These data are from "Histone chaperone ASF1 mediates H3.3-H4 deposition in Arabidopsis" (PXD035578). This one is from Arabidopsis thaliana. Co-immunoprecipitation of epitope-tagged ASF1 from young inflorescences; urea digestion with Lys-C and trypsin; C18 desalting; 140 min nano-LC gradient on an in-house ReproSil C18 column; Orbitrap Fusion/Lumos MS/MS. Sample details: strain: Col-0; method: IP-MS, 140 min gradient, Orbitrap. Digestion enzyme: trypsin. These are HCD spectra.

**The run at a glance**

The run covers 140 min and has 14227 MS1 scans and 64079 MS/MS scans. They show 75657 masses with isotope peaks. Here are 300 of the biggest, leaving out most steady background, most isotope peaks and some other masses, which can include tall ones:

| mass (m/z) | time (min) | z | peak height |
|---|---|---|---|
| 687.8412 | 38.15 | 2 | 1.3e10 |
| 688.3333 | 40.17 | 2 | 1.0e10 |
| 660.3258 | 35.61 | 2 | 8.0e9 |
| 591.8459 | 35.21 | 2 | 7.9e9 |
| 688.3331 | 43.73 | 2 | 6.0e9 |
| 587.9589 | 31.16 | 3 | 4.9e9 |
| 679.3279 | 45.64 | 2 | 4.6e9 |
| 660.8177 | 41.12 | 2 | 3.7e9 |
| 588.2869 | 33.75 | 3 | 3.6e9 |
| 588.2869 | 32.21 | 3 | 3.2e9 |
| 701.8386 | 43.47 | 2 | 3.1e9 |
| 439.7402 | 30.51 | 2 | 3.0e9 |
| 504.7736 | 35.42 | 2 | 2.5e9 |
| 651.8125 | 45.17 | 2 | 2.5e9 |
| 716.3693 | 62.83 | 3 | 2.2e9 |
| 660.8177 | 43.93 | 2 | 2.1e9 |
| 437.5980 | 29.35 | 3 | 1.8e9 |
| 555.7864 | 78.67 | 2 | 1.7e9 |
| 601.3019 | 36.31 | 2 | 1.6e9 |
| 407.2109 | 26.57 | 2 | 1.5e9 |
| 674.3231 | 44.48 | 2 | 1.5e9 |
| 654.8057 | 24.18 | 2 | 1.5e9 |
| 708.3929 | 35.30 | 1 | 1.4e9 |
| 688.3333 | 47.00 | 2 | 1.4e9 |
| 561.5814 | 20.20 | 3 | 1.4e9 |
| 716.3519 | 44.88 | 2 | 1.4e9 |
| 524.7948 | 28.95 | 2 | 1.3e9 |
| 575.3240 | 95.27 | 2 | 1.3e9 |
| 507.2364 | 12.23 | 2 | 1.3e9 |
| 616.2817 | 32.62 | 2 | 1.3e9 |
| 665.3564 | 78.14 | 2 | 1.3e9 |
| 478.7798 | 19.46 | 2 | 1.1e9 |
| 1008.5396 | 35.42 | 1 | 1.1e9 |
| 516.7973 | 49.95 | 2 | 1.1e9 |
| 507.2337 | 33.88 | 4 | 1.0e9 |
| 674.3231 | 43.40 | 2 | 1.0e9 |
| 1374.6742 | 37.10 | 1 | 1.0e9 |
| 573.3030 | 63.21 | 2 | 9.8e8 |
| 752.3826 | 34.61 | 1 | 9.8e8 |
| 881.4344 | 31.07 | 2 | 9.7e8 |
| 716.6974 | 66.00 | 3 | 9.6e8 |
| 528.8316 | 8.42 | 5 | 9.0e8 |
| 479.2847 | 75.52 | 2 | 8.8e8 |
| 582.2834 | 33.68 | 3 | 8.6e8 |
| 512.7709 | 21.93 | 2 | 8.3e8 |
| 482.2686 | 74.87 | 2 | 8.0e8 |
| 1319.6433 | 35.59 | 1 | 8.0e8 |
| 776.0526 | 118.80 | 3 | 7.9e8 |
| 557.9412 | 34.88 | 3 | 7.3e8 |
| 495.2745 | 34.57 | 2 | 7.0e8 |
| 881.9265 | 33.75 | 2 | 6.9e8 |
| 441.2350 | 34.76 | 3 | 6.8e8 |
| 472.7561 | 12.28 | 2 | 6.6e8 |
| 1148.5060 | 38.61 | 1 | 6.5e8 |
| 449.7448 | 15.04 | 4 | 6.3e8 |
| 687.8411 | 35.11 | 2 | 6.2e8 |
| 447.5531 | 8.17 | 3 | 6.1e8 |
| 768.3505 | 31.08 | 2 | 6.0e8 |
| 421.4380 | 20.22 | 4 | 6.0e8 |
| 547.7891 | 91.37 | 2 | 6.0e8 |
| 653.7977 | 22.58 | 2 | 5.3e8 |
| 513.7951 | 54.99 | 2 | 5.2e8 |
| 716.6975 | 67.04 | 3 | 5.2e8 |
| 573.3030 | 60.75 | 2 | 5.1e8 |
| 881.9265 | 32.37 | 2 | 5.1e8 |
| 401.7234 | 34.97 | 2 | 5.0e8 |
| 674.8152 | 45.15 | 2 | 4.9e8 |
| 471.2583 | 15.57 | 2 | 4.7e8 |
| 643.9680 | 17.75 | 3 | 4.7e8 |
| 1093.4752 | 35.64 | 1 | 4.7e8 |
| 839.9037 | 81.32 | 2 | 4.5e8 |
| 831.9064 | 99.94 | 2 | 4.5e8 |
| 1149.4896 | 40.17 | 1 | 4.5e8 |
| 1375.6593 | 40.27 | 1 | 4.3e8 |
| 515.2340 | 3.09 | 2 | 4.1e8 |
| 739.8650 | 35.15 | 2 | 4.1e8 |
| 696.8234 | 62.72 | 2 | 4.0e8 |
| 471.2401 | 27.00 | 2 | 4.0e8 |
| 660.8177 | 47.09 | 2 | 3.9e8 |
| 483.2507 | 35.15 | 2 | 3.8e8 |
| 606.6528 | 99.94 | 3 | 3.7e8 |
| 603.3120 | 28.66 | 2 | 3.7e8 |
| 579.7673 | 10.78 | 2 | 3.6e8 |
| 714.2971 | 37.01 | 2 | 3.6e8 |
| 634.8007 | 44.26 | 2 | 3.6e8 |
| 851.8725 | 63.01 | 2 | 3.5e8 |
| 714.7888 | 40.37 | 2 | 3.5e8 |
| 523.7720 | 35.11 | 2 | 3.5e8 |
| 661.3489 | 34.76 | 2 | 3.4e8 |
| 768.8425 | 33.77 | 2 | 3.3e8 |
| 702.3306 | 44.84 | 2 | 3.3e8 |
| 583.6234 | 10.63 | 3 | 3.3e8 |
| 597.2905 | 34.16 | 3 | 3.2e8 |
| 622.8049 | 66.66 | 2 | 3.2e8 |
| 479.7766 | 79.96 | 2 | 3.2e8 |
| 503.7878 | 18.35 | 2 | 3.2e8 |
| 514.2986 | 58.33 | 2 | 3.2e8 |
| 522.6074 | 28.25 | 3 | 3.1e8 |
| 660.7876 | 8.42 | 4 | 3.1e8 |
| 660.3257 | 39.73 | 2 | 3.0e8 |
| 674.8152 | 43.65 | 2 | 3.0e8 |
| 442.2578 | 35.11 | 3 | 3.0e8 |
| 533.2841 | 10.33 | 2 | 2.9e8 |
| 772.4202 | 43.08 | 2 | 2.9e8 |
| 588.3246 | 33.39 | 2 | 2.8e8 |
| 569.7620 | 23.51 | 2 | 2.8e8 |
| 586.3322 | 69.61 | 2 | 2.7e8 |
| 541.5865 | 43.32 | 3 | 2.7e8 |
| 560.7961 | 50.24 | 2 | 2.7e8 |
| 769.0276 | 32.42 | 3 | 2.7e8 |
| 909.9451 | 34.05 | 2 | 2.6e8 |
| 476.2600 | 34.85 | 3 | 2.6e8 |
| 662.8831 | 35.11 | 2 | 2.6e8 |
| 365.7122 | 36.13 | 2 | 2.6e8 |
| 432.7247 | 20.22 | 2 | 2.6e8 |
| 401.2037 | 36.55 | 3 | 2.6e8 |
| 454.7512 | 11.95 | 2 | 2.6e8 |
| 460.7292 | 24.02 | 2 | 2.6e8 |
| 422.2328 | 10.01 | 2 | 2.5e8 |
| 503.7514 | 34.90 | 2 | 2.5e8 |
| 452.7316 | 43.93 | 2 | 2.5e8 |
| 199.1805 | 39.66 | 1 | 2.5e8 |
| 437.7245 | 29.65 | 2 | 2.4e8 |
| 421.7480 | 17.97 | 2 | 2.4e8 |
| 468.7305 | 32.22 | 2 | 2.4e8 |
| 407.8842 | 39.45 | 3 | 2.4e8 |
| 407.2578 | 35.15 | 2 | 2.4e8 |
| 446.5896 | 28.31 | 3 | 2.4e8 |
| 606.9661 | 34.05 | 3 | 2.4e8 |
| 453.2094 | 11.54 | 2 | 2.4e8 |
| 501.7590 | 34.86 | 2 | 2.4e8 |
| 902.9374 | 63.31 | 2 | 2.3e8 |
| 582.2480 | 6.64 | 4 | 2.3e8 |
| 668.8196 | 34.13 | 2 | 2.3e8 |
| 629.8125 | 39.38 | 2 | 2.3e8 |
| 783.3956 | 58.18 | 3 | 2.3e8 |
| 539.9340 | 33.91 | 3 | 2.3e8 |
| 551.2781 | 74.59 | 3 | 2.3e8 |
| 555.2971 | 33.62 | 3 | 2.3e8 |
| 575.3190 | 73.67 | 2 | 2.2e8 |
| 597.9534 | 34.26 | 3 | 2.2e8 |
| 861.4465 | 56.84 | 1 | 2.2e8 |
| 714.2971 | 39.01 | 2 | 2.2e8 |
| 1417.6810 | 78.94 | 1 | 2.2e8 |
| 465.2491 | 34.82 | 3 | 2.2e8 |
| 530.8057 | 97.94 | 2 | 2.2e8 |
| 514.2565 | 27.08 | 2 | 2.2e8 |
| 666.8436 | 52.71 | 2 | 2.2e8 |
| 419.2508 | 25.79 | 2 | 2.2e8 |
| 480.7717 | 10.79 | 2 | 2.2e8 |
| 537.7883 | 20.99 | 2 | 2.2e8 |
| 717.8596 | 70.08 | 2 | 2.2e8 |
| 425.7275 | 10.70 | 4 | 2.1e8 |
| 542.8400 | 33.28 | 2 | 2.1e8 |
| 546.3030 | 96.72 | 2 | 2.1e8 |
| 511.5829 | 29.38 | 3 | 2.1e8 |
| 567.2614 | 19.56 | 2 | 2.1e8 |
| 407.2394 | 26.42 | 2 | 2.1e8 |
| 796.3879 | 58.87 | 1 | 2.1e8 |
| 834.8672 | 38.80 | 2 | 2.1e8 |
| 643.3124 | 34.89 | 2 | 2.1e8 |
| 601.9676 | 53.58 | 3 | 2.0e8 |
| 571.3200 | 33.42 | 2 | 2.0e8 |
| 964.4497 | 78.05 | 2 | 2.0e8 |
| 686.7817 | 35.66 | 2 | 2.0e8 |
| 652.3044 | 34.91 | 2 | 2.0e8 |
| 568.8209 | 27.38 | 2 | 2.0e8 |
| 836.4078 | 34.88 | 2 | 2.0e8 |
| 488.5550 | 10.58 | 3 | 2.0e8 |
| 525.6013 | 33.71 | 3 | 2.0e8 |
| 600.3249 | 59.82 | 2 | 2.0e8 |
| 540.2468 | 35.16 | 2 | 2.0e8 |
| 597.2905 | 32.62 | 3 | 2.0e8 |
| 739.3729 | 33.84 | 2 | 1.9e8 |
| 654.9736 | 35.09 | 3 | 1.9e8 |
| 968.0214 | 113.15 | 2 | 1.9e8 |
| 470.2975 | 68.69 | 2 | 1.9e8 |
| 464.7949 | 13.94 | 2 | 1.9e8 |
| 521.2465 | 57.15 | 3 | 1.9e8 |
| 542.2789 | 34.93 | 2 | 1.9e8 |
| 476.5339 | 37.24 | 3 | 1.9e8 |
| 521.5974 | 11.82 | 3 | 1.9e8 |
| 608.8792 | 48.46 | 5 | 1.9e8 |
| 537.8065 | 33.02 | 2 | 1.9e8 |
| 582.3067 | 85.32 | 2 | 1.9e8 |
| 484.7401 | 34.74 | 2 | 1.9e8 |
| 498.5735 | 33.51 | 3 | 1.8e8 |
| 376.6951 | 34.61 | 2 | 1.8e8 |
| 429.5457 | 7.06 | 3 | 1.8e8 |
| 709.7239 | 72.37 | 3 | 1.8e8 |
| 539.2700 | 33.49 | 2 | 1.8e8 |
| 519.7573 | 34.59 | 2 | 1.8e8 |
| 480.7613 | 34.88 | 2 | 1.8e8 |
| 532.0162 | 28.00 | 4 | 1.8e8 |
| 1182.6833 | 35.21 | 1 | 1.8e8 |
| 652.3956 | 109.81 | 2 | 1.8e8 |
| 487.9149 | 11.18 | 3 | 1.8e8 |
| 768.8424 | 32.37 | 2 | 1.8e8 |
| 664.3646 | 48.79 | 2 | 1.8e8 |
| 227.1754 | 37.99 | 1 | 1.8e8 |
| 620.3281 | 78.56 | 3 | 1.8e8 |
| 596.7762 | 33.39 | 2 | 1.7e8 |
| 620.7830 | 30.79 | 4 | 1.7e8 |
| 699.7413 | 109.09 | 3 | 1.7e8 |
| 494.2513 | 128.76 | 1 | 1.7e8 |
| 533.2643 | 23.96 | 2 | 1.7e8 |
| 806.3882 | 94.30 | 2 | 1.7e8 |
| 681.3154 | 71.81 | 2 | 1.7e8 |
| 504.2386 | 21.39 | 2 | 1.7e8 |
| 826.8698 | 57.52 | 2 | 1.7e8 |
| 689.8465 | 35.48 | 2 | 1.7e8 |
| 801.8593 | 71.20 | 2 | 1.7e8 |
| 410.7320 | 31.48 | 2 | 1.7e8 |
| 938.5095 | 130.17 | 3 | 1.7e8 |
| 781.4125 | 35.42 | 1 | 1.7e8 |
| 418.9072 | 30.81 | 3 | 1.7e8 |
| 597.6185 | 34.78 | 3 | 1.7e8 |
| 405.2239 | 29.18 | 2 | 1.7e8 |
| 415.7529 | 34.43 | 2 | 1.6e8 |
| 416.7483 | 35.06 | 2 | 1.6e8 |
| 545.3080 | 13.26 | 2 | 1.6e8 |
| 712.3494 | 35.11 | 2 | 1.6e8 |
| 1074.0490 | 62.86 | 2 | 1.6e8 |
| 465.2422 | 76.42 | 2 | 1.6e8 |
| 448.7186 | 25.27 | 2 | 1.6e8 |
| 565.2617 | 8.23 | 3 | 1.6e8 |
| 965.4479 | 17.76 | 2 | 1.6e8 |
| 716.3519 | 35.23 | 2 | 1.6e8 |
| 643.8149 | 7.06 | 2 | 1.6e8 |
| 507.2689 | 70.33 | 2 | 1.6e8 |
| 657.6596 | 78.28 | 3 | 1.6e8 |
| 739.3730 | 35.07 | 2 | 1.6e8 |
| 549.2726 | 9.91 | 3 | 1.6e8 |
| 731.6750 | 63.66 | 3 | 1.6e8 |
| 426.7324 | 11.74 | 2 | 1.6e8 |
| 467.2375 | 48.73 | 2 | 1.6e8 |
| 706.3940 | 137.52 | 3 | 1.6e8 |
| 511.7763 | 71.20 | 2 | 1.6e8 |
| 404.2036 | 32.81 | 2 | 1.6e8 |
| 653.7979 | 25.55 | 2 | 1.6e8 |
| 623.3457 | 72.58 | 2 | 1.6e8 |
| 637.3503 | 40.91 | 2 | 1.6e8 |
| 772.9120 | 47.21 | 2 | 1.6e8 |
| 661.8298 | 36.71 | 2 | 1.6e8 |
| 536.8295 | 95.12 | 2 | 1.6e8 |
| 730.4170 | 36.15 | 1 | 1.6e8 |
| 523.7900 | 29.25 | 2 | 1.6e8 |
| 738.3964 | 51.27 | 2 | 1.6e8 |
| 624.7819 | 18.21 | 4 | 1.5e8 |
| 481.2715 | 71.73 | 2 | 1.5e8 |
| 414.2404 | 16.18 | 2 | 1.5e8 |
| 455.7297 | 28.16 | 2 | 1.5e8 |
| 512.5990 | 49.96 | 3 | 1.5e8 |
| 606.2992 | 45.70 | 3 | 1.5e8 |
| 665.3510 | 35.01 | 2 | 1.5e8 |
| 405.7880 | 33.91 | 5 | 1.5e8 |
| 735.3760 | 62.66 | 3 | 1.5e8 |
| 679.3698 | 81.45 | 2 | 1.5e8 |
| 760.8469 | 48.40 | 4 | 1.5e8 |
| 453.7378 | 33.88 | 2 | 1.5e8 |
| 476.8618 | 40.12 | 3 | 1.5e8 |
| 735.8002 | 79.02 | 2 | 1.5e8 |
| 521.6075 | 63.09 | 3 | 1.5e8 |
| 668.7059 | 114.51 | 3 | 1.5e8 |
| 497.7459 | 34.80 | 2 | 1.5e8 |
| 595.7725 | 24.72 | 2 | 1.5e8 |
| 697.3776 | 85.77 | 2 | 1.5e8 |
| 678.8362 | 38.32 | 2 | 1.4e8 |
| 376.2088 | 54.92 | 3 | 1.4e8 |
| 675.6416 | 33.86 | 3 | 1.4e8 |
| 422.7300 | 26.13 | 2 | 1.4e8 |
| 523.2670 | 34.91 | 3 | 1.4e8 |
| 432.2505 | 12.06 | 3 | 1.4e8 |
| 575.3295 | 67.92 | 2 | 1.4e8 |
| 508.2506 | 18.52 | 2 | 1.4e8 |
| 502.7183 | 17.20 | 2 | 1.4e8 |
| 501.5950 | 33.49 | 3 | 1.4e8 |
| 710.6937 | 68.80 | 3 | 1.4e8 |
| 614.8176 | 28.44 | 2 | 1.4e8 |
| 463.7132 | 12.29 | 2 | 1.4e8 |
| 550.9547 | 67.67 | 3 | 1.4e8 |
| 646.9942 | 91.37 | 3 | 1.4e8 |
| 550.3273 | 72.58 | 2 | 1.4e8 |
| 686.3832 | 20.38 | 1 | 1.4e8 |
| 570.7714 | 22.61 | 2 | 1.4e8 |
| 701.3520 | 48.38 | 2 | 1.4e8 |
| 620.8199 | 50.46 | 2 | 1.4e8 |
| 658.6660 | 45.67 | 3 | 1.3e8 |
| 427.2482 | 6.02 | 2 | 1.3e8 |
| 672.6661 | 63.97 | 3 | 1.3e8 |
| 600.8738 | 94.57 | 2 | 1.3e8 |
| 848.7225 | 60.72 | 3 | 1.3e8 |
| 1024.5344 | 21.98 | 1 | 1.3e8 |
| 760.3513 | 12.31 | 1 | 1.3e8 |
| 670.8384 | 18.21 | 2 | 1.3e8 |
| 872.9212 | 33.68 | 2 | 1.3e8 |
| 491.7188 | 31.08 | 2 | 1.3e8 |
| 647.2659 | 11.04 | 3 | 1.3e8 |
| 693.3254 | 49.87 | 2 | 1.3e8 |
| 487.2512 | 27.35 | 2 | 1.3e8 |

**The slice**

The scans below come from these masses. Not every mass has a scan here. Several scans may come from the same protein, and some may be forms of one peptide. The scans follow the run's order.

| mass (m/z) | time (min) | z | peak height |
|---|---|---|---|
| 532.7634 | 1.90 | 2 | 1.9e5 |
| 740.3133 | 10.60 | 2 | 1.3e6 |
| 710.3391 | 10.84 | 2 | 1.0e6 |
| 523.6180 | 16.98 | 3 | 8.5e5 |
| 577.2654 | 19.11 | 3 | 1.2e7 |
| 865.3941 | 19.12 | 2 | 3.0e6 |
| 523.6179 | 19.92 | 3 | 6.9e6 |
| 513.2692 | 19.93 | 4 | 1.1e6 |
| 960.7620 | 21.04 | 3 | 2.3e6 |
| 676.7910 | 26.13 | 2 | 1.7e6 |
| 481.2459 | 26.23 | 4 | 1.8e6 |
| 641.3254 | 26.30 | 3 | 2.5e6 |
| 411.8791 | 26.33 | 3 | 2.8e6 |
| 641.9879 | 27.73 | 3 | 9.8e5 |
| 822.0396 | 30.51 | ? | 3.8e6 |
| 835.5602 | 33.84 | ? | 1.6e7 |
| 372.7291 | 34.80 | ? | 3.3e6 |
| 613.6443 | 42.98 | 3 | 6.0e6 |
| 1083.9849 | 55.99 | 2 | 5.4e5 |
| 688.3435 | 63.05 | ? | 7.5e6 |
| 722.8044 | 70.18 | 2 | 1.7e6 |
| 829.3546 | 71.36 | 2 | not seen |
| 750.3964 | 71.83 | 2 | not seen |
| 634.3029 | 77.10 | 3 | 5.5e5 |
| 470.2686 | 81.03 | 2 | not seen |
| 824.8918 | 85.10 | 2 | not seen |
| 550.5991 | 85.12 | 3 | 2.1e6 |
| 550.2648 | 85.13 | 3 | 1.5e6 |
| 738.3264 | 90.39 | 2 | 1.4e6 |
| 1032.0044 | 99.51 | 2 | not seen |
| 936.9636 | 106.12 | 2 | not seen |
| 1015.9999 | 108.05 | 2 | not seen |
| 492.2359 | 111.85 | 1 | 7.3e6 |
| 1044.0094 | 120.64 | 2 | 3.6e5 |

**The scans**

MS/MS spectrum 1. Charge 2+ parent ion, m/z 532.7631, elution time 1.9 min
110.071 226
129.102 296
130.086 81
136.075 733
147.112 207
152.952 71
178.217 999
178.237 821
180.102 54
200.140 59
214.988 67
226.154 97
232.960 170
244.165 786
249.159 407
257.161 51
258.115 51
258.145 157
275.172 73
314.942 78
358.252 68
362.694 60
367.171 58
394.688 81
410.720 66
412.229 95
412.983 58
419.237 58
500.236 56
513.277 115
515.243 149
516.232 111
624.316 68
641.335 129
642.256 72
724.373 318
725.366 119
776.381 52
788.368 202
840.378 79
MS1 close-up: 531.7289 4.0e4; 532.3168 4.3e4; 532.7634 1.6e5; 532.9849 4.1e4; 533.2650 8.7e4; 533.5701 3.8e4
Peptide: YLM[+15.9949]QTHQK
Certainty: 99%
Lower-ranked matches: none in contention
From: ISWI chromatin-remodeling complex ATPase CHR11 (CHR11, Q8RWY3)
Peak labels: imm. H at 110.071 | y1-H2O at 129.102 | y1-NH3 at 130.086 | imm. Y at 136.075 | y1 at 147.112 | a2 at 249.159 | y2-H2O at 257.161 | y2-NH3 at 258.145 | y2 at 275.172 | int(QTH) at 367.171 | y6 2+ at 394.688 | y3 at 412.229 | y4 at 513.277 | y5-NH3 at 624.316 | y5 at 641.335 | y6-CH4SO at 724.373 | y6 at 788.368

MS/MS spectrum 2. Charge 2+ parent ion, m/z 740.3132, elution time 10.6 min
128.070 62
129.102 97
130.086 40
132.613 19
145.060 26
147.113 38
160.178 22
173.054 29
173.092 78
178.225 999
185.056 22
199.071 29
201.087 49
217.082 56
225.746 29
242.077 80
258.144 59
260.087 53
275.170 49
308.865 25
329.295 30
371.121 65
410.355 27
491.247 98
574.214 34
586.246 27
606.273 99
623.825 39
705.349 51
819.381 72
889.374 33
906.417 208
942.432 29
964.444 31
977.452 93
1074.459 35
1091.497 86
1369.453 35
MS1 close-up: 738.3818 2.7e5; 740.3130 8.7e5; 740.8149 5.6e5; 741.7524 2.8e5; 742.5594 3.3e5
Peptide: DGSENASNVDSEQK
Certainty: 99%
Lower-ranked matches: none in contention
From: U1-type domain-containing protein (Q8LFS1)
Peak labels: y1-H2O at 129.102 | y1-NH3 at 130.086 | a2 at 145.060 | y1 at 147.113 | b2 at 173.054 | int(SE-H2O) at 199.071 | int(SE) at 217.082 | b3-H2O at 242.077 | y2-NH3 at 258.144 | b3 at 260.087 | y2 at 275.170 | b4-H2O at 371.121 | y4 at 491.247 | b6 at 574.214 | y5 at 606.273 | y6 at 705.349 | y7 at 819.381 | y8 at 906.417 | y9 at 977.452 | y10-NH3 at 1074.459 | y10 at 1091.497

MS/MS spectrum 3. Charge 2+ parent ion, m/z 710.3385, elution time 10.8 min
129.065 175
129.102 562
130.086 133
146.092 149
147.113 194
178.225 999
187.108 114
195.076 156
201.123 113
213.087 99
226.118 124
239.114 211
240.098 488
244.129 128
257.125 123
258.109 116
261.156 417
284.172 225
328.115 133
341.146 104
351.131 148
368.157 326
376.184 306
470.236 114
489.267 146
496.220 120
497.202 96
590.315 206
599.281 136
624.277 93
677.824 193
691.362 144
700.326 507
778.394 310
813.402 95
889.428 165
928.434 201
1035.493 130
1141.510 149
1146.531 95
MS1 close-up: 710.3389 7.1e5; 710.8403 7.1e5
Peptide: QQQEQSTTLDNK
Certainty: 99%
Lower-ranked matches: none in contention
From: U1-type domain-containing protein (Q8LFS1)
Peak labels: y1-H2O at 129.102 | y1-NH3 at 130.086 | y1 at 147.113 | b2-H2O at 239.114 | b2-NH3 at 240.098 | y2-NH3 at 244.129 | b2 at 257.125 | int(QE) at 258.109 | y2 at 261.156 | b3-NH3 at 368.157 | y3 at 376.184 | y4 at 489.267 | b4-H2O at 496.220 | b4-NH3 at 497.202 | y5 at 590.315 | b5-H2O at 624.277 | y6 at 691.362 | y7 at 778.394 | y8-NH3 at 889.428 | y9 at 1035.493 | b10-H2O at 1141.510 | y10-NH3 at 1146.531

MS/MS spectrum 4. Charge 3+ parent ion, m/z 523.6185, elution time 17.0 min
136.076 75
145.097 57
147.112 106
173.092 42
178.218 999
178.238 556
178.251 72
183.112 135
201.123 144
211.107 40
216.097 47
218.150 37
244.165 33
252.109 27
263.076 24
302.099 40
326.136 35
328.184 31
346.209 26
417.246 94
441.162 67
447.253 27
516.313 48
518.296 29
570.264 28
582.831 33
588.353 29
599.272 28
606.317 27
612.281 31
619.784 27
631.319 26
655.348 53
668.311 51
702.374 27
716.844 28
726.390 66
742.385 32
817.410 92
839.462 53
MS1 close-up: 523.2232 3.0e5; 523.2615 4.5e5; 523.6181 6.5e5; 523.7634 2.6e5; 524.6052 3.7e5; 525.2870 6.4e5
Peptide: ATSQQTLLAHADGKK
Certainty: 99%
Lower-ranked matches: none in contention
From: U1-type domain-containing protein (Q8LFS1)
Peak labels: a2 at 145.097 | y1 at 147.112 | b2 at 173.092 | y6 2+ at 328.184 | y4 at 447.253 | y5 at 518.296 | y11-NH3 2+ at 582.831 | b6-H2O at 599.272 | y6 at 655.348 | y7 at 726.390 | y8 at 839.462

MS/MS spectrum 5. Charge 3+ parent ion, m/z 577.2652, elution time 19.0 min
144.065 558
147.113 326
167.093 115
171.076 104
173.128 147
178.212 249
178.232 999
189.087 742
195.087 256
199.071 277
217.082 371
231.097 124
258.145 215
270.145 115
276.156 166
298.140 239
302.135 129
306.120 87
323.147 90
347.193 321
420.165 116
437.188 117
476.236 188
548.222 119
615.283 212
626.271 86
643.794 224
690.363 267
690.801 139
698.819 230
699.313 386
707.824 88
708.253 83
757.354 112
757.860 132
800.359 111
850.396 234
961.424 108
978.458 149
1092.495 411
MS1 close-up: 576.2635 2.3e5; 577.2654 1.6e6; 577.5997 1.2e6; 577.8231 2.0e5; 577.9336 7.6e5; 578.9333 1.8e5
Peptide: DTVQGHNQC[+57.0215]ITEAEK
Certainty: 99%
Lower-ranked matches: none in contention
From: U1-type domain-containing protein (Q8LFS1)
Peak labels: y1 at 147.113 | int(GH-CO) at 167.093 | a2 at 189.087 | int(GH) at 195.087 | b2-H2O at 199.071 | b2 at 217.082 | int(TE) at 231.097 | y2-H2O at 258.145 | y2 at 276.156 | b3-H2O at 298.140 | int(TEA) at 302.135 | int(QGH) at 323.147 | y3 at 347.193 | int(QGHN) at 437.188 | y4 at 476.236 | y10 2+ at 615.283 | y11 2+ at 643.794 | y6 at 690.363 | y12-H2O 2+ at 698.819 | y12-NH3 2+ at 699.313 | y12 2+ at 707.824 | y13 2+ at 757.354 | y13 2+ M+1 at 757.860 | y7 at 850.396 | y8-NH3 at 961.424 | y8 at 978.458 | y9 at 1092.495

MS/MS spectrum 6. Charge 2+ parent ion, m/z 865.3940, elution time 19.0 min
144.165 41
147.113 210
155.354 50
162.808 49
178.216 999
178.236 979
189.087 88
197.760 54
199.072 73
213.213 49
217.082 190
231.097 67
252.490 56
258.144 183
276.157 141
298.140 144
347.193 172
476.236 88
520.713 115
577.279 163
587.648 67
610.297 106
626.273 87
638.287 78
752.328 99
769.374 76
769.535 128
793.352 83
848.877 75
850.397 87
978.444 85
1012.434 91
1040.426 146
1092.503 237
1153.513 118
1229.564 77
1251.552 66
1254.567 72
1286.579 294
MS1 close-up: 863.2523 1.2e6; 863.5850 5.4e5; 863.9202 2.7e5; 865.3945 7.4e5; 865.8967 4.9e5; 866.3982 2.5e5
Same neutral mass as scan 5, in a different charge state and at about the same time. Shared peaks include scan 5's b2, y1, y2, y3, y4, y7, y8 and y9.
Peptide: DTVQGHNQC[+57.0215]ITEAEK
Certainty: 99%
Lower-ranked matches: none in contention
From: U1-type domain-containing protein (Q8LFS1)
Peak labels: y1 at 147.113 | a2 at 189.087 | b2-H2O at 199.072 | b2 at 217.082 | int(TE) at 231.097 | y2-H2O at 258.144 | y2 at 276.157 | b3-H2O at 298.140 | y3 at 347.193 | y4 at 476.236 | b9 2+ at 520.713 | y5 at 577.279 | a6 at 610.297 | b6 at 638.287 | b7 at 752.328 | y7 at 850.397 | y8 at 978.444 | b9 at 1040.426 | y9 at 1092.503 | b10 at 1153.513 | y10 at 1229.564 | b11 at 1254.567 | y11 at 1286.579

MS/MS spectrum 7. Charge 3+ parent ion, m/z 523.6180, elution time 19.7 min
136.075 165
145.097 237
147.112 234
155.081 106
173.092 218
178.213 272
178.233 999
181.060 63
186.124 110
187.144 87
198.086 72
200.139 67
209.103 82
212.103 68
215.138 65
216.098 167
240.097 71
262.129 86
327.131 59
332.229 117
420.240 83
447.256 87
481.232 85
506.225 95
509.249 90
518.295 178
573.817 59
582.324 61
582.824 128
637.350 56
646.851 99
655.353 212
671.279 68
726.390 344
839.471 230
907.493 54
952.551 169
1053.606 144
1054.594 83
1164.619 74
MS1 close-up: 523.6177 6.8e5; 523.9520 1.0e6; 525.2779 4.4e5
Same precursor as scan 4, but 3 min later. The peaks in common include that scan's b2, y1, y4, y5, y6, y7 and y8.
Peptide: ATSQQTLLAHADGKK
Certainty: 99%
Lower-ranked matches: none in contention
From: U1-type domain-containing protein (Q8LFS1)
Peak labels: a2 at 145.097 | y1 at 147.112 | b2-H2O at 155.081 | b2 at 173.092 | int(GK) at 186.124 | int(TL-CO) at 187.144 | int(SQ-H2O) at 198.086 | int(AH) at 209.103 | int(TL) at 215.138 | int(SQ) at 216.098 | y3 at 332.229 | y8 2+ at 420.240 | y4 at 447.256 | y5 at 518.295 | y11-H2O 2+ at 582.324 | y11-NH3 2+ at 582.824 | y12-NH3 2+ at 646.851 | y6 at 655.353 | y7 at 726.390 | y8 at 839.471 | y9 at 952.551 | y10 at 1053.606

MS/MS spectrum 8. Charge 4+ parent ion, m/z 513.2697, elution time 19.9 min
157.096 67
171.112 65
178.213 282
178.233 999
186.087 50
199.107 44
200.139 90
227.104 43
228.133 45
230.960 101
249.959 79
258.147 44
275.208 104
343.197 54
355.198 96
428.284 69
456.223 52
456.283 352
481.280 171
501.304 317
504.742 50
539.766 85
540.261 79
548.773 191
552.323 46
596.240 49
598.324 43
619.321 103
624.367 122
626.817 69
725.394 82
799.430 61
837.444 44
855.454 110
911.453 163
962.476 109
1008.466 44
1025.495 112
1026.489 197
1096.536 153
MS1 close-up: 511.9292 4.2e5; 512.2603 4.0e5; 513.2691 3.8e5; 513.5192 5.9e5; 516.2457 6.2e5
Peptide: KVDLPASSGVANGESHPEKK
Certainty: 99%
Lower-ranked matches: none in contention
From: U1-type domain-containing protein (Q8LFS1)
Peak labels: int(GV) at 157.096 | int(VA) at 171.112 | int(AN) at 186.087 | int(PE-CO) at 199.107 | int(PE) at 227.104 | int(GVA) at 228.133 | int(EK) at 258.147 | y2 at 275.208 | b3 at 343.197 | int(PEK) at 355.198 | a4 at 428.284 | b4 at 456.283 | y4 at 501.304 | y9-NH3 2+ at 504.742 | y10-H2O 2+ at 539.766 | y10-NH3 2+ at 540.261 | y10 2+ at 548.773 | b6 at 624.367 | y12 2+ at 626.817 | y6 at 725.394 | b9-H2O at 837.444 | b9 at 855.454 | y8 at 911.453 | y9-NH3 at 1008.466 | y9 at 1025.495 | y10 at 1096.536

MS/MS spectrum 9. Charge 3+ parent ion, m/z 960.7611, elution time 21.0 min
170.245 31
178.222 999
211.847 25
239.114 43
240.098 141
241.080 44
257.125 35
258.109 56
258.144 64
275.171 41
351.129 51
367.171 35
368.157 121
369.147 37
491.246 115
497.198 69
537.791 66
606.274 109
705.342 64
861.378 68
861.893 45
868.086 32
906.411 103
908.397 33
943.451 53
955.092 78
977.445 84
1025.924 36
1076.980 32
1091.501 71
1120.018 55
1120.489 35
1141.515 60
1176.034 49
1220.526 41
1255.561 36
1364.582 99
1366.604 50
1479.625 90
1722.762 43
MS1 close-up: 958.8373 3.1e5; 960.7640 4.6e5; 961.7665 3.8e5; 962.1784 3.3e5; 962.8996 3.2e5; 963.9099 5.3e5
Compared with scan 2, this peptide measures about 1400.65 Da heavier. Recurring here: that scan's y2, y4, y5, y6, y8, y9 and y10.
Peptide: QQQEQSTTLDNKDGSENASNVDSEQK
Certainty: 99%
Lower-ranked matches: none in contention
From: U1-type domain-containing protein (Q8LFS1)
Peak labels: b2-H2O at 239.114 | b2-NH3 at 240.098 | b2 at 257.125 | int(QE) at 258.109 | y2-NH3 at 258.144 | y2 at 275.171 | b3-H2O at 367.171 | b3-NH3 at 368.157 | y4 at 491.246 | b4-NH3 at 497.198 | y5 at 606.274 | y6 at 705.342 | y16 2+ at 861.378 | y8 at 906.411 | precursor-NH3 3+ at 955.092 | y9 at 977.445 | y10 at 1091.501 | y21 2+ at 1120.018 | b10-H2O at 1141.515 | y11 at 1220.526 | b11-H2O at 1255.561 | y13 at 1364.582 | y14 at 1479.625

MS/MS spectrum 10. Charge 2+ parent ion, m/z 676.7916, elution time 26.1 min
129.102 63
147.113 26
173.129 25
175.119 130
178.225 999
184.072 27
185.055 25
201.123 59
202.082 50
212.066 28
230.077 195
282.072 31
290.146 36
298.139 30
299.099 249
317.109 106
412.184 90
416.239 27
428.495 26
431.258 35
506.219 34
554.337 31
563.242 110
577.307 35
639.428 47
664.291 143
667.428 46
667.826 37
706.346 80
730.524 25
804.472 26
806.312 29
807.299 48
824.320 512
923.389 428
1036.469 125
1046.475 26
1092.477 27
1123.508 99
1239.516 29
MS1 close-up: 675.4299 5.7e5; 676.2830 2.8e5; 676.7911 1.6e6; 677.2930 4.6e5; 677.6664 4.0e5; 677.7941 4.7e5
Peptide: NDSLVC[+57.0215]TGSEDR
Certainty: 99%
Lower-ranked matches: none in contention
From: Protein TORMOZ EMBRYO DEFECTIVE (TOZ, Q9LFE2)
Peak labels: int(SL-CO) at 173.129 | y1 at 175.119 | int(SL) at 201.123 | a2 at 202.082 | b2-H2O at 212.066 | b2 at 230.077 | y2 at 290.146 | b3-H2O at 299.099 | b3 at 317.109 | b4-H2O at 412.184 | y4 at 506.219 | y5 at 563.242 | y6 at 664.291 | y7-H2O at 806.312 | y7-NH3 at 807.299 | y7 at 824.320 | y8 at 923.389 | y9 at 1036.469 | y10 at 1123.508

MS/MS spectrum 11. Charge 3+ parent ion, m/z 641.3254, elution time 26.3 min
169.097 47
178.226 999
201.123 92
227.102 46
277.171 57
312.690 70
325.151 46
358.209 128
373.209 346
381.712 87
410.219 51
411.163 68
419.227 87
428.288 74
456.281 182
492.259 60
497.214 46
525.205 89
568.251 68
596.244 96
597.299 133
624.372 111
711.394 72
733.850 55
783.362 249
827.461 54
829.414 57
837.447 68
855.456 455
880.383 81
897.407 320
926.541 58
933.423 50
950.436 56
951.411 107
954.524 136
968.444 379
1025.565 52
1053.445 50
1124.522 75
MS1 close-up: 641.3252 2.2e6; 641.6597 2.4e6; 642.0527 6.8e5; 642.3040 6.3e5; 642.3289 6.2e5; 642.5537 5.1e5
Against scan 8, the neutral mass is about 128.10 Da lighter. Recurring here: that scan's b4, b6 and b9. Shifted by that mass: that scan's y4 to 373.209 (y3 here), y6 to 597.299 (y5 here), y8 to 783.362 (y7 here), y9 to 897.407 (y8 here), y10 to 968.444 (y9 here).
Peptide: KVDLPASSGVANGESHPEK
Certainty: 99%
Lower-ranked matches: none in contention
From: U1-type domain-containing protein (Q8LFS1)
Peak labels: int(PA) at 169.097 | int(PE) at 227.102 | b5 2+ at 277.171 | b6 2+ at 312.690 | y3 at 373.209 | int(GESH) at 411.163 | b9-H2O 2+ at 419.227 | a4 at 428.288 | b4 at 456.281 | y4-H2O at 492.259 | y5 at 597.299 | b6 at 624.372 | y15 2+ at 733.850 | y7 at 783.362 | a9 at 827.461 | b9-H2O at 837.447 | b9 at 855.456 | y8-NH3 at 880.383 | y8 at 897.407 | y9-H2O at 950.436 | y9-NH3 at 951.411 | b10 at 954.524 | y9 at 968.444 | b11 at 1025.565

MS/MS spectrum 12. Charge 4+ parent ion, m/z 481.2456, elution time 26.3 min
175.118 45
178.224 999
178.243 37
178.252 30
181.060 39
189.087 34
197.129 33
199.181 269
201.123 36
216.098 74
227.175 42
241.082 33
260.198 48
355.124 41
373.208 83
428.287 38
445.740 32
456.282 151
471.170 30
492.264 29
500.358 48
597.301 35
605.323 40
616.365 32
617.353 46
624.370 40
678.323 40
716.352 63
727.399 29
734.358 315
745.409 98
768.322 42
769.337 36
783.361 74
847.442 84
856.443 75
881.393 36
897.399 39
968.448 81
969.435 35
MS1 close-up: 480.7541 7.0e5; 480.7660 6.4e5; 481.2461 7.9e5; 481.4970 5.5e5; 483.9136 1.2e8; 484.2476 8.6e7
The same neutral mass as scan 11, in a different charge state and at about the same time. The peaks in common include scan 11's b4, b6, y3, y5, y7, y8 and y9.
Peptide: KVDLPASSGVANGESHPEK
Certainty: 90%
Lower-ranked matches: none in contention
From: U1-type domain-containing protein (Q8LFS1)
Peak labels: y3 at 373.208 | a4 at 428.287 | b4 at 456.282 | y4-H2O at 492.264 | y5 at 597.301 | b6 at 624.370 | y7 at 783.361 | y8 at 897.399 | y9 at 968.448

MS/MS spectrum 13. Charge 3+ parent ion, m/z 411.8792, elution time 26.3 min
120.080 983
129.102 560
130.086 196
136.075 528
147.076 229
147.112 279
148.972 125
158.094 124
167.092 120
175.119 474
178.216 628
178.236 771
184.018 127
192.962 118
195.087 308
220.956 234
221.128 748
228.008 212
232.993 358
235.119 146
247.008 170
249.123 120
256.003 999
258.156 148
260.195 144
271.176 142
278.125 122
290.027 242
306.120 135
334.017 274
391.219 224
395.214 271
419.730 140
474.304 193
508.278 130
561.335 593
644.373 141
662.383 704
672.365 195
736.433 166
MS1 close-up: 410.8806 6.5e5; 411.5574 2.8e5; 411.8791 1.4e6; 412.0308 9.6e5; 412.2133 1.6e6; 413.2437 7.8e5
Peptide: TFEGHTSSVLR
Certainty: 99%
Lower-ranked matches: none in contention
From: Protein TORMOZ EMBRYO DEFECTIVE (TOZ, Q9LFE2)
Peak labels: imm. F at 120.080 | y1-NH3 at 158.094 | y1 at 175.119 | a2 at 221.128 | b2 at 249.123 | y2-NH3 at 271.176 | y7-H2O 2+ at 391.219 | y8-H2O 2+ at 419.730 | y4 at 474.304 | y5 at 561.335 | y6-H2O at 644.373 | y6 at 662.383

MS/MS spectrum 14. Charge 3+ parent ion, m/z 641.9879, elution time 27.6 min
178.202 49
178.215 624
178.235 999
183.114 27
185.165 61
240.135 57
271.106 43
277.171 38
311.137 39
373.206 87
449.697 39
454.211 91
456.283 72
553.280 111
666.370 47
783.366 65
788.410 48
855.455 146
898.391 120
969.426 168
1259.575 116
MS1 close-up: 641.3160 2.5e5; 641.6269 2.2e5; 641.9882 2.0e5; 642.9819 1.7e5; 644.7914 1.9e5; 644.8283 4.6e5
Peptide: KVDLPASSGVAN[+0.9840]GESHPEK selected as M+1
Certainty: 80%
Lower-ranked matches: none in contention
From: U1-type domain-containing protein (Q8LFS1), if the peptide is right
Peak labels: b5 2+ at 277.171 | y3 at 373.206 | y8 2+ at 449.697 | b4 at 456.283 | y7 at 783.366 | b9 at 855.455 | y8 at 898.391 | y9 at 969.426

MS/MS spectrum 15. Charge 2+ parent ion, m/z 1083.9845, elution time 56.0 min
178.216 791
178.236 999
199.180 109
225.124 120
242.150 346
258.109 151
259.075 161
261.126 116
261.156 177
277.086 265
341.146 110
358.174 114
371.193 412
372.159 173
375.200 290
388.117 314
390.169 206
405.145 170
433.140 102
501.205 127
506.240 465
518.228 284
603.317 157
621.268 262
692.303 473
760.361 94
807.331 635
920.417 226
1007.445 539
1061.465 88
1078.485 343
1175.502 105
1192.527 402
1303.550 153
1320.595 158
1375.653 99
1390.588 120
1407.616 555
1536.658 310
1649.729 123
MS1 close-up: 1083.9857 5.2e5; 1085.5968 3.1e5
Peptide: IQEM[+15.9949]LESQNASIDADMNNK
Certainty: 99%
Lower-ranked matches: none in contention
From: ISWI chromatin-remodeling complex ATPase CHR11 (CHR11, Q8RWY3)
Peak labels: b2-NH3 at 225.124 | b2 at 242.150 | int(QE) at 258.109 | int(EM[+15.9949]-H2O) at 259.075 | int(M[+15.9949]L) at 261.126 | y2 at 261.156 | int(EM[+15.9949]) at 277.086 | y3-NH3 at 358.174 | b3 at 371.193 | int(EM[+15.9949]L-H2O) at 372.159 | y3 at 375.200 | int(EM[+15.9949]L) at 390.169 | int(QEM[+15.9949]) at 405.145 | int(DADM) at 433.140 | b4-NH3 at 501.205 | y4 at 506.240 | b4 at 518.228 | y5 at 621.268 | y6 at 692.303 | b6 at 760.361 | y7 at 807.331 | y8 at 920.417 | y9 at 1007.445 | y10-NH3 at 1061.465 | y10 at 1078.485 | y11-NH3 at 1175.502 | y11 at 1192.527 | y12-NH3 at 1303.550 | y12 at 1320.595 | y13-NH3 at 1390.588 | y13 at 1407.616 | y14 at 1536.658 | y15 at 1649.729

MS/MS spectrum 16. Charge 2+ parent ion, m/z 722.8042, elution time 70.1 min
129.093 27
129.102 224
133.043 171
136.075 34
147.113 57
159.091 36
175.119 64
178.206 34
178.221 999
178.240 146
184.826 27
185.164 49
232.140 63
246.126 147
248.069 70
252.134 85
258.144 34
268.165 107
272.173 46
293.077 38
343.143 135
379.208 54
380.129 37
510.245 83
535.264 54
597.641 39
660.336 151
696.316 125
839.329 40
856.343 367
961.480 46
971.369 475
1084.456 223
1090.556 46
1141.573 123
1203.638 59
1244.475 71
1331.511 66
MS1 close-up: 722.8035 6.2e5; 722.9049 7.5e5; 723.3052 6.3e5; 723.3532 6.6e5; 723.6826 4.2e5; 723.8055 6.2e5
Peptide: LSC[+57.0215]IDC[+57.0215]GEMFGR
Certainty: 99%
Lower-ranked matches: none in contention
From: U1-type domain-containing protein (Q8LFS1)
Peak labels: imm. C(cam) at 133.043 | y1 at 175.119 | y2 at 232.140 | b3-H2O at 343.143 | y3 at 379.208 | y4 at 510.245 | y6 at 696.316 | y7 at 856.343 | y8 at 971.369 | y9 at 1084.456 | y10 at 1244.475 | y11 at 1331.511

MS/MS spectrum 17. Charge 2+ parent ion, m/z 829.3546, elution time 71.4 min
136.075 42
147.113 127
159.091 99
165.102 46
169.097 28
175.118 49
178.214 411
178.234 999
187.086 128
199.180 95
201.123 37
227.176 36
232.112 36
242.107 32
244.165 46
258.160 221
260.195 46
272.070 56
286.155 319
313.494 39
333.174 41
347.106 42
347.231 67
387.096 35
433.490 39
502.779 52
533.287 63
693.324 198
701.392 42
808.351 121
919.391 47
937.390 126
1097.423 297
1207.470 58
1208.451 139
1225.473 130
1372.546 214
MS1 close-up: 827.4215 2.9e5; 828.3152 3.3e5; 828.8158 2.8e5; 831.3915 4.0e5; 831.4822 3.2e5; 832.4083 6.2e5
Peptide: VWFQC[+57.0215]EDC[+57.0215]GESLK
Certainty: 99%
Lower-ranked matches: none in contention
From: U1-type domain-containing protein (Q8LFS1)
Peak labels: y1 at 147.113 | imm. W at 159.091 | int(SL) at 201.123 | a2 at 258.160 | y2 at 260.195 | b2 at 286.155 | y3 at 347.231 | y5 at 533.287 | y6 at 693.324 | y7 at 808.351 | y8-H2O at 919.391 | y8 at 937.390 | y9 at 1097.423 | y10-H2O at 1207.470 | y10-NH3 at 1208.451 | y10 at 1225.473 | y11 at 1372.546

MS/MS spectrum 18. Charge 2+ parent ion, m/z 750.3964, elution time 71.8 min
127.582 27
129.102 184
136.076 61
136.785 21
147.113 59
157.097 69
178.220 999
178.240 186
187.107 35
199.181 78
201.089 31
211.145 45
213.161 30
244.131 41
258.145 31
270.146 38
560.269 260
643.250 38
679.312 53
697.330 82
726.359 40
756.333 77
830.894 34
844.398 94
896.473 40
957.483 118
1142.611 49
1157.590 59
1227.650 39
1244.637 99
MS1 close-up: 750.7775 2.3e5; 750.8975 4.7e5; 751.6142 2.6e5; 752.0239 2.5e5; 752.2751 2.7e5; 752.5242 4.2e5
Peptide: GVVSSILFHPDSNK
Certainty: 99%
Lower-ranked matches: none in contention
From: Protein TORMOZ EMBRYO DEFECTIVE (TOZ, Q9LFE2)
Peak labels: a2 at 129.102 | y1 at 147.113 | b2 at 157.097 | y2-NH3 at 244.131 | y5 at 560.269 | y6-H2O at 679.312 | y6 at 697.330 | y7 at 844.398 | y8 at 957.483 | y10 at 1157.590 | y11 at 1244.637

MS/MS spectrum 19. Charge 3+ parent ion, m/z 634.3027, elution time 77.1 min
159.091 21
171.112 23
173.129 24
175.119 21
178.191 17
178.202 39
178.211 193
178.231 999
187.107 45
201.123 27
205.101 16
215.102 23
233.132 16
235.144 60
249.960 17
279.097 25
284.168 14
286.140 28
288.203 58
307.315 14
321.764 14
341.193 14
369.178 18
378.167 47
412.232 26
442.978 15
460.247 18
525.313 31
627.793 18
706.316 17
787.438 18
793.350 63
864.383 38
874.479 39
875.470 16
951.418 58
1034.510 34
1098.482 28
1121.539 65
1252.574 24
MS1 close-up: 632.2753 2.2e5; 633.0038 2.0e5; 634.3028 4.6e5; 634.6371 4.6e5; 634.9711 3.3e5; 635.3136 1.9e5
Peptide: VYDVATMSC[+57.0215]SYVLAGHK
Certainty: 99%
Lower-ranked matches: none in contention
From: Protein TORMOZ EMBRYO DEFECTIVE (TOZ, Q9LFE2)
Peak labels: a2 at 235.144 | y2 at 284.168 | y3 at 341.193 | b3 at 378.167 | y4 at 412.232 | y5 at 525.313 | y7 at 787.438 | y8 at 874.479 | y9 at 1034.510 | y10 at 1121.539 | y11 at 1252.574
Probable co-eluting peptide: GIFSASMDGDIR, 2+, precursor 634.80. Ions: b2 at 171.112 | y1 at 175.119 | y2 at 288.203 | y4 at 460.247 | y6 at 706.316 | y7 at 793.350 | y8 at 864.383 | y9 at 951.418 | y10 at 1098.482

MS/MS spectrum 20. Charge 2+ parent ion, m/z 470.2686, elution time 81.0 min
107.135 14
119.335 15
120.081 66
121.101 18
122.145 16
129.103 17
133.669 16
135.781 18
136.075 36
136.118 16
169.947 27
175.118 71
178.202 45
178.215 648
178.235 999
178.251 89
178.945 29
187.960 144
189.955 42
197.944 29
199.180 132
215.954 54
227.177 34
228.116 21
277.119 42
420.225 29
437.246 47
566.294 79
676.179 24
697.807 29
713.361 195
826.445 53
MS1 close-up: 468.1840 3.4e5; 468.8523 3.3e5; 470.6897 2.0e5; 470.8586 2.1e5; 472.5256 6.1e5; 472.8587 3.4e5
Peptide: LLFEYVR
Certainty: 99%
Lower-ranked matches: none in contention
From: Protein TORMOZ EMBRYO DEFECTIVE (TOZ, Q9LFE2)
Peak labels: imm. F at 120.081 | imm. Y at 136.075 | y1 at 175.118 | a2 at 199.180 | b2 at 227.177 | y3-NH3 at 420.225 | y3 at 437.246 | y4 at 566.294 | y5 at 713.361 | y6 at 826.445

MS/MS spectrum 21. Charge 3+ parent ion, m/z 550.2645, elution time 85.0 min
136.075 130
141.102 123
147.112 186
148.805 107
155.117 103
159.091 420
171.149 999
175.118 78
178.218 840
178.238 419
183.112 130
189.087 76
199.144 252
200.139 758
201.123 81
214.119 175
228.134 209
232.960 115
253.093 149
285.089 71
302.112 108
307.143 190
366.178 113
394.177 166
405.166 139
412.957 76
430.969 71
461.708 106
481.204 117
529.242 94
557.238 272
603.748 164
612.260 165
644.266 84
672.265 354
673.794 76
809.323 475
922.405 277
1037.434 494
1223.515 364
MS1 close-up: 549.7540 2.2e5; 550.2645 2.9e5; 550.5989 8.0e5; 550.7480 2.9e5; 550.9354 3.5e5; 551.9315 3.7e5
Peptide: VVNLWDLHDYSC[+57.0215]K
Certainty: 99%
Lower-ranked matches: none in contention
From: Protein TORMOZ EMBRYO DEFECTIVE (TOZ, Q9LFE2)
Peak labels: imm. Y at 136.075 | y1 at 147.112 | imm. W at 159.091 | a2 at 171.149 | b2 at 199.144 | int(NL-CO) at 200.139 | int(VN) at 214.119 | int(NL) at 228.134 | int(HD) at 253.093 | int(WD) at 302.112 | y2 at 307.143 | int(DLH) at 366.178 | y3 at 394.177 | y6 2+ at 405.166 | y7 2+ at 461.708 | int(DLHD) at 481.204 | int(NLWD) at 529.242 | y4 at 557.238 | y9-NH3 2+ at 603.748 | y9 2+ at 612.260 | y5 at 672.265 | y6 at 809.323 | y7 at 922.405 | y8 at 1037.434 | y9 at 1223.515

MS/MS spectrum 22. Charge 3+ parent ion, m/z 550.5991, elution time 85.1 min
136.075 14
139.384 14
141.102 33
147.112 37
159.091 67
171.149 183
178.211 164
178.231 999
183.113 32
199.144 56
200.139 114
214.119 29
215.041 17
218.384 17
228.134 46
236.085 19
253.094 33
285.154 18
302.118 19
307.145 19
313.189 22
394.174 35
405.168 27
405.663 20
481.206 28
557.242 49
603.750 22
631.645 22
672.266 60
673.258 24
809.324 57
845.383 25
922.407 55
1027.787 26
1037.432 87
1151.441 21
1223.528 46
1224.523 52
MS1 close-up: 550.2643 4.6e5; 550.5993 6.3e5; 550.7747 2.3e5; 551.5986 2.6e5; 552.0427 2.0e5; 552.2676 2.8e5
Peptide: VVNLWDLHDYSC[+57.0215]K selected as M+1
Certainty: 99%
Lower-ranked matches: none in contention
From: Protein TORMOZ EMBRYO DEFECTIVE (TOZ, Q9LFE2)
Peak labels: imm. Y at 136.075 | y1 at 147.112 | imm. W at 159.091 | a2 at 171.149 | b2 at 199.144 | y2 at 307.145 | b3 at 313.189 | y3 at 394.174 | y6 2+ at 405.168 | int(DLHD) at 481.206 | y4 at 557.242 | y9-NH3 2+ at 603.750 | y5 at 672.266 | y6 at 809.324 | y7 at 922.407 | y8 at 1037.432 | y9 at 1223.528 | y9 M+1 at 1224.523

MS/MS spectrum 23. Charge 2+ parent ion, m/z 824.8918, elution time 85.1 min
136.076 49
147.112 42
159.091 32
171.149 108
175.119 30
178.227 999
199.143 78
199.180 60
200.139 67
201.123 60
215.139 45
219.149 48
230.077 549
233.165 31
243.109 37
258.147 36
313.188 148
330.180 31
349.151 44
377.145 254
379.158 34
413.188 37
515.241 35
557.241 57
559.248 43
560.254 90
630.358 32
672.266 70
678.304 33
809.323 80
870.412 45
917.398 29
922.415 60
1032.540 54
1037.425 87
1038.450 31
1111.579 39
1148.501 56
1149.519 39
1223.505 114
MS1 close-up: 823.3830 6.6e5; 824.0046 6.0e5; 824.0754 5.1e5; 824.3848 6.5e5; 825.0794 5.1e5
The same neutral mass as scan 21, at another charge and at about the same time. The peaks in common include scan 21's b2, y1, y4, y5, y6, y7, y8 and y9.
Peptide: VVNLWDLHDYSC[+57.0215]K
Certainty: 99%
Lower-ranked matches: none in contention
From: Protein TORMOZ EMBRYO DEFECTIVE (TOZ, Q9LFE2)
Peak labels: imm. Y at 136.076 | y1 at 147.112 | imm. W at 159.091 | a2 at 171.149 | b2 at 199.143 | b3 at 313.188 | y3-NH3 at 377.145 | y4 at 557.241 | y5 at 672.266 | y6 at 809.323 | y7 at 922.415 | y8 at 1037.425 | y9 at 1223.505

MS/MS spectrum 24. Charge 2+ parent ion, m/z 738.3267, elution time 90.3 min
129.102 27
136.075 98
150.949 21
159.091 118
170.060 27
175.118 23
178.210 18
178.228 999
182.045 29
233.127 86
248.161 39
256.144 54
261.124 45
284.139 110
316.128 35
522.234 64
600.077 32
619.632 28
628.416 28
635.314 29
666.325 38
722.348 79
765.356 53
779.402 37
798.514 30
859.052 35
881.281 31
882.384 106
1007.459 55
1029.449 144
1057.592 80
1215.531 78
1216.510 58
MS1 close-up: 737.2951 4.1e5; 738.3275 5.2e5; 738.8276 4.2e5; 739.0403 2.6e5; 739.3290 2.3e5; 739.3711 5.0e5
Peptide: YPWFC[+57.0215]SLC[+57.0215]NTK
Certainty: 99%
Lower-ranked matches: none in contention
From: U1-type domain-containing protein (Q8LFS1)
Peak labels: y1-H2O at 129.102 | imm. Y at 136.075 | imm. W at 159.091 | a2 at 233.127 | y2 at 248.161 | b2 at 261.124 | y4 at 522.234 | y5 at 635.314 | y6 at 722.348 | y7 at 882.384 | y8 at 1029.449 | y9 at 1215.531

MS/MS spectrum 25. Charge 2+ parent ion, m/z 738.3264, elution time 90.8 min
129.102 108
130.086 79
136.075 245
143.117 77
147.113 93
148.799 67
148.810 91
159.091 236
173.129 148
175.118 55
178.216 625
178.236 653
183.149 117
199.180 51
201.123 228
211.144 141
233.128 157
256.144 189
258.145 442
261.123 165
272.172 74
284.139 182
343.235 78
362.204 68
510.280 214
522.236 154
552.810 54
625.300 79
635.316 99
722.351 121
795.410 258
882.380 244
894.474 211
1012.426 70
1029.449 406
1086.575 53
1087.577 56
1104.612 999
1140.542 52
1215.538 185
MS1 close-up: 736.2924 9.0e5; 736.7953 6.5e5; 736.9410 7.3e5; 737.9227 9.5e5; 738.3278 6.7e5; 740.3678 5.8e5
Same precursor as scan 24. The peaks in common include scan 24's b2, y4, y5, y6, y7, y8 and y9.
Peptide: YPWFC[+57.0215]SLC[+57.0215]NTK
Certainty: 99%
Lower-ranked matches: none in contention
From: U1-type domain-containing protein (Q8LFS1)
Peak labels: y1-H2O at 129.102 | y1-NH3 at 130.086 | imm. Y at 136.075 | y1 at 147.113 | imm. W at 159.091 | a2 at 233.128 | b2 at 261.123 | y3 at 362.204 | y4 at 522.236 | y5 at 635.316 | y6 at 722.351 | y7 at 882.380 | y8-NH3 at 1012.426 | y8 at 1029.449 | y9 at 1215.538
Probable co-eluting peptide: SLGIPLVGLDTHPR, 2+, precursor 737.92. Ions: y1 at 175.118 | b2 at 201.123 | b3 at 258.145 | y2 at 272.172 | y4 at 510.280 | y7 at 795.410 | y8 at 894.474 | y10 at 1104.612

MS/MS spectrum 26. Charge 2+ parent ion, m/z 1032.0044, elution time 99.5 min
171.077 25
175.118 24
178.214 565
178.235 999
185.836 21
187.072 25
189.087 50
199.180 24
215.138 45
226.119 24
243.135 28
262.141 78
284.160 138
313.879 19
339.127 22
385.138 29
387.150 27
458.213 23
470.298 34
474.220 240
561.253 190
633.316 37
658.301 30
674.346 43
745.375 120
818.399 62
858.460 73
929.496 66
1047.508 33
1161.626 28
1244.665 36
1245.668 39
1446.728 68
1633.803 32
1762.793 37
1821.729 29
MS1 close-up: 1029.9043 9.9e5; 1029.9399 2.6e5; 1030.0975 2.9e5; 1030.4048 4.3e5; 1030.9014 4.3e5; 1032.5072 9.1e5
Peptide: STIEGESDTLTALALSPDDK
Certainty: 99%
Lower-ranked matches: none in contention
From: Protein TORMOZ EMBRYO DEFECTIVE (TOZ, Q9LFE2)
Peak labels: b2-H2O at 171.077 | b2 at 189.087 | y2 at 262.141 | b3-H2O at 284.160 | y4 at 474.220 | y5 at 561.253 | y7 at 745.375 | y8 at 858.460 | y9 at 929.496 | y12 at 1244.665 | y12 M+1 at 1245.668 | y14 at 1446.728

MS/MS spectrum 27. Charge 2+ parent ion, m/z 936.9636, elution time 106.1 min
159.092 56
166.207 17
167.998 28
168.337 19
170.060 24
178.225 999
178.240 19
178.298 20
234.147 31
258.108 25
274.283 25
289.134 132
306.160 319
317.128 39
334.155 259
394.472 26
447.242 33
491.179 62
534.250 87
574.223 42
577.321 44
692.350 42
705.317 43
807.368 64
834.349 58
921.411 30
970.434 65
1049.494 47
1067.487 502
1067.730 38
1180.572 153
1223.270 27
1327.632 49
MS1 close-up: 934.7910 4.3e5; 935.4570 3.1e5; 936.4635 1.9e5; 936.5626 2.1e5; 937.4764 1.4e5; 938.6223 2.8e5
Peptide: unassigned

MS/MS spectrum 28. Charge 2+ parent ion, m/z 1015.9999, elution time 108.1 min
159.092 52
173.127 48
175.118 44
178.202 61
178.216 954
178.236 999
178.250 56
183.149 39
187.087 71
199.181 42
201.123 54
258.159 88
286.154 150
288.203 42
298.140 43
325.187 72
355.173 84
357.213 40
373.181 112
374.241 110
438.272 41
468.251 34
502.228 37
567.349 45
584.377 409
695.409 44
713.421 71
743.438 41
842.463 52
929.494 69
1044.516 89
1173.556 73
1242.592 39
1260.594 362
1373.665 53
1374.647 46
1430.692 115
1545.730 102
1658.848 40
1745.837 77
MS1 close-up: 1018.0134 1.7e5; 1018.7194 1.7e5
Peptide: VWSLDGISEDSEEPINLK
Certainty: 99%
Lower-ranked matches: none in contention
From: Protein TORMOZ EMBRYO DEFECTIVE (TOZ, Q9LFE2)
Peak labels: imm. W at 159.092 | int(SL-CO) at 173.127 | int(SL) at 201.123 | a2 at 258.159 | b2 at 286.154 | int(PIN) at 325.187 | b3-H2O at 355.173 | y3-NH3 at 357.213 | b3 at 373.181 | y3 at 374.241 | int(PINL) at 438.272 | b4-H2O at 468.251 | int(WSLD) at 502.228 | y5-NH3 at 567.349 | y5 at 584.377 | y6-H2O at 695.409 | y6 at 713.421 | y7 at 842.463 | y8 at 929.494 | y9 at 1044.516 | y10 at 1173.556 | y11-H2O at 1242.592 | y11 at 1260.594 | y12 at 1373.665 | y13 at 1430.692 | y14 at 1545.730 | y16 at 1745.837

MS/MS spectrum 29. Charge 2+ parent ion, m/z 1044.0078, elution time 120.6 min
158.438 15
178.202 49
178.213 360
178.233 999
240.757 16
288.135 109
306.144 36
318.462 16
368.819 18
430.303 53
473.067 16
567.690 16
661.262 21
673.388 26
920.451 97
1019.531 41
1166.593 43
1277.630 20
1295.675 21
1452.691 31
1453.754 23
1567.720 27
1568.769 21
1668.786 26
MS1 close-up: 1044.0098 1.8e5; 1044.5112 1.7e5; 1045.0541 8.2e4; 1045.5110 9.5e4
Peptide: ASFITDGTQFVSC[+57.0215]GADGLLK
Certainty: 90%
Lower-ranked matches: none in contention
From: Protein TORMOZ EMBRYO DEFECTIVE (TOZ, Q9LFE2)
Peak labels: b3-H2O at 288.135 | b3 at 306.144 | y4 at 430.303 | y7 at 673.388 | y9 at 920.451 | y10 at 1019.531 | y11 at 1166.593 | y12-NH3 at 1277.630 | y15 at 1567.720 | y16 at 1668.786

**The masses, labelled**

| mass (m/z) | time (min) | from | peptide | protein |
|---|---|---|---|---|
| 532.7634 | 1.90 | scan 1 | YLM[+15.9949]QTHQK | CHR11 |
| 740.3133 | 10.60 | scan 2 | DGSENASNVDSEQK | U1-type domain-containing protein (Q8LFS1) |
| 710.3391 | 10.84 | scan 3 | QQQEQSTTLDNK | U1-type domain-containing protein (Q8LFS1) |
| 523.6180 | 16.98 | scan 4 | ATSQQTLLAHADGKK | U1-type domain-containing protein (Q8LFS1) |
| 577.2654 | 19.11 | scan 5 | DTVQGHNQC[+57.0215]ITEAEK | U1-type domain-containing protein (Q8LFS1) |
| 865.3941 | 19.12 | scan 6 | DTVQGHNQC[+57.0215]ITEAEK | U1-type domain-containing protein (Q8LFS1) |
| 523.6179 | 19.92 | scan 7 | ATSQQTLLAHADGKK | U1-type domain-containing protein (Q8LFS1) |
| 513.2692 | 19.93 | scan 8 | KVDLPASSGVANGESHPEKK | U1-type domain-containing protein (Q8LFS1) |
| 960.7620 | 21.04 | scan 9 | QQQEQSTTLDNKDGSENASNVDSEQK | U1-type domain-containing protein (Q8LFS1) |
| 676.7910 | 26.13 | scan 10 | NDSLVC[+57.0215]TGSEDR | TOZ |
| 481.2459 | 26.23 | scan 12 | KVDLPASSGVANGESHPEK | U1-type domain-containing protein (Q8LFS1) |
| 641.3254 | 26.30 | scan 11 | KVDLPASSGVANGESHPEK | U1-type domain-containing protein (Q8LFS1) |
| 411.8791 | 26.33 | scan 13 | TFEGHTSSVLR | TOZ |
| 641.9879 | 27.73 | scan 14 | KVDLPASSGVAN[+0.9840]GESHPEK selected as M+1 (uncertain) | U1-type domain-containing protein (Q8LFS1), if the peptide is right |
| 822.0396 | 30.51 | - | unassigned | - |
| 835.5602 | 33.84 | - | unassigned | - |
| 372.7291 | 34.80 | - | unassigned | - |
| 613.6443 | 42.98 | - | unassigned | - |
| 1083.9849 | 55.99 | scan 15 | IQEM[+15.9949]LESQNASIDADMNNK | CHR11 |
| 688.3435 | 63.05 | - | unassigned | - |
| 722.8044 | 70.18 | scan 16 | LSC[+57.0215]IDC[+57.0215]GEMFGR | U1-type domain-containing protein (Q8LFS1) |
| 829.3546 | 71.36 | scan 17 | VWFQC[+57.0215]EDC[+57.0215]GESLK | U1-type domain-containing protein (Q8LFS1) |
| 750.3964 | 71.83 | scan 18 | GVVSSILFHPDSNK | TOZ |
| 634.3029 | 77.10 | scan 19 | VYDVATMSC[+57.0215]SYVLAGHK | TOZ |
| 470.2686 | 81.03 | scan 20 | LLFEYVR | TOZ |
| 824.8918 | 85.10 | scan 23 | VVNLWDLHDYSC[+57.0215]K | TOZ |
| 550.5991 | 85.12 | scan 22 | VVNLWDLHDYSC[+57.0215]K selected as M+1 | TOZ |
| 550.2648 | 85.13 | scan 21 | VVNLWDLHDYSC[+57.0215]K | TOZ |
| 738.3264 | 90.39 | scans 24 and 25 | YPWFC[+57.0215]SLC[+57.0215]NTK | U1-type domain-containing protein (Q8LFS1) |
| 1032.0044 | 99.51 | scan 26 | STIEGESDTLTALALSPDDK | TOZ |
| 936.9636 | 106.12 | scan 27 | unassigned | - |
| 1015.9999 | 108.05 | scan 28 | VWSLDGISEDSEEPINLK | TOZ |
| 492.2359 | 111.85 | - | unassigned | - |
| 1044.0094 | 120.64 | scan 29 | ASFITDGTQFVSC[+57.0215]GADGLLK | TOZ |

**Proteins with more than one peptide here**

- Scans 1 and 15: 2 peptides of ISWI chromatin-remodeling complex ATPase CHR11 (CHR11, Q8RWY3). These scans cover residues 95-113 and 800-807 of its 1056 residues.
- Scans 2, 3, 4, 5, 6, 7, 8, 9, 11, 12, 16, 17, 24 and 25: 10 peptides of U1-type domain-containing protein (Q8LFS1). These scans cover residues 2-14, 30-56, 93-118 and 130-175 of its 275 residues. Scan 14 may belong here too.
- Scans 10, 13, 18, 19, 20, 21, 22, 23, 26, 28 and 29: 9 peptides of Protein TORMOZ EMBRYO DEFECTIVE (TOZ, Q9LFE2). These scans cover residues 54-73, 145-158, 215-227, 385-401, 473-490, 510-521, 578-608 and 733-739 of its 876 residues.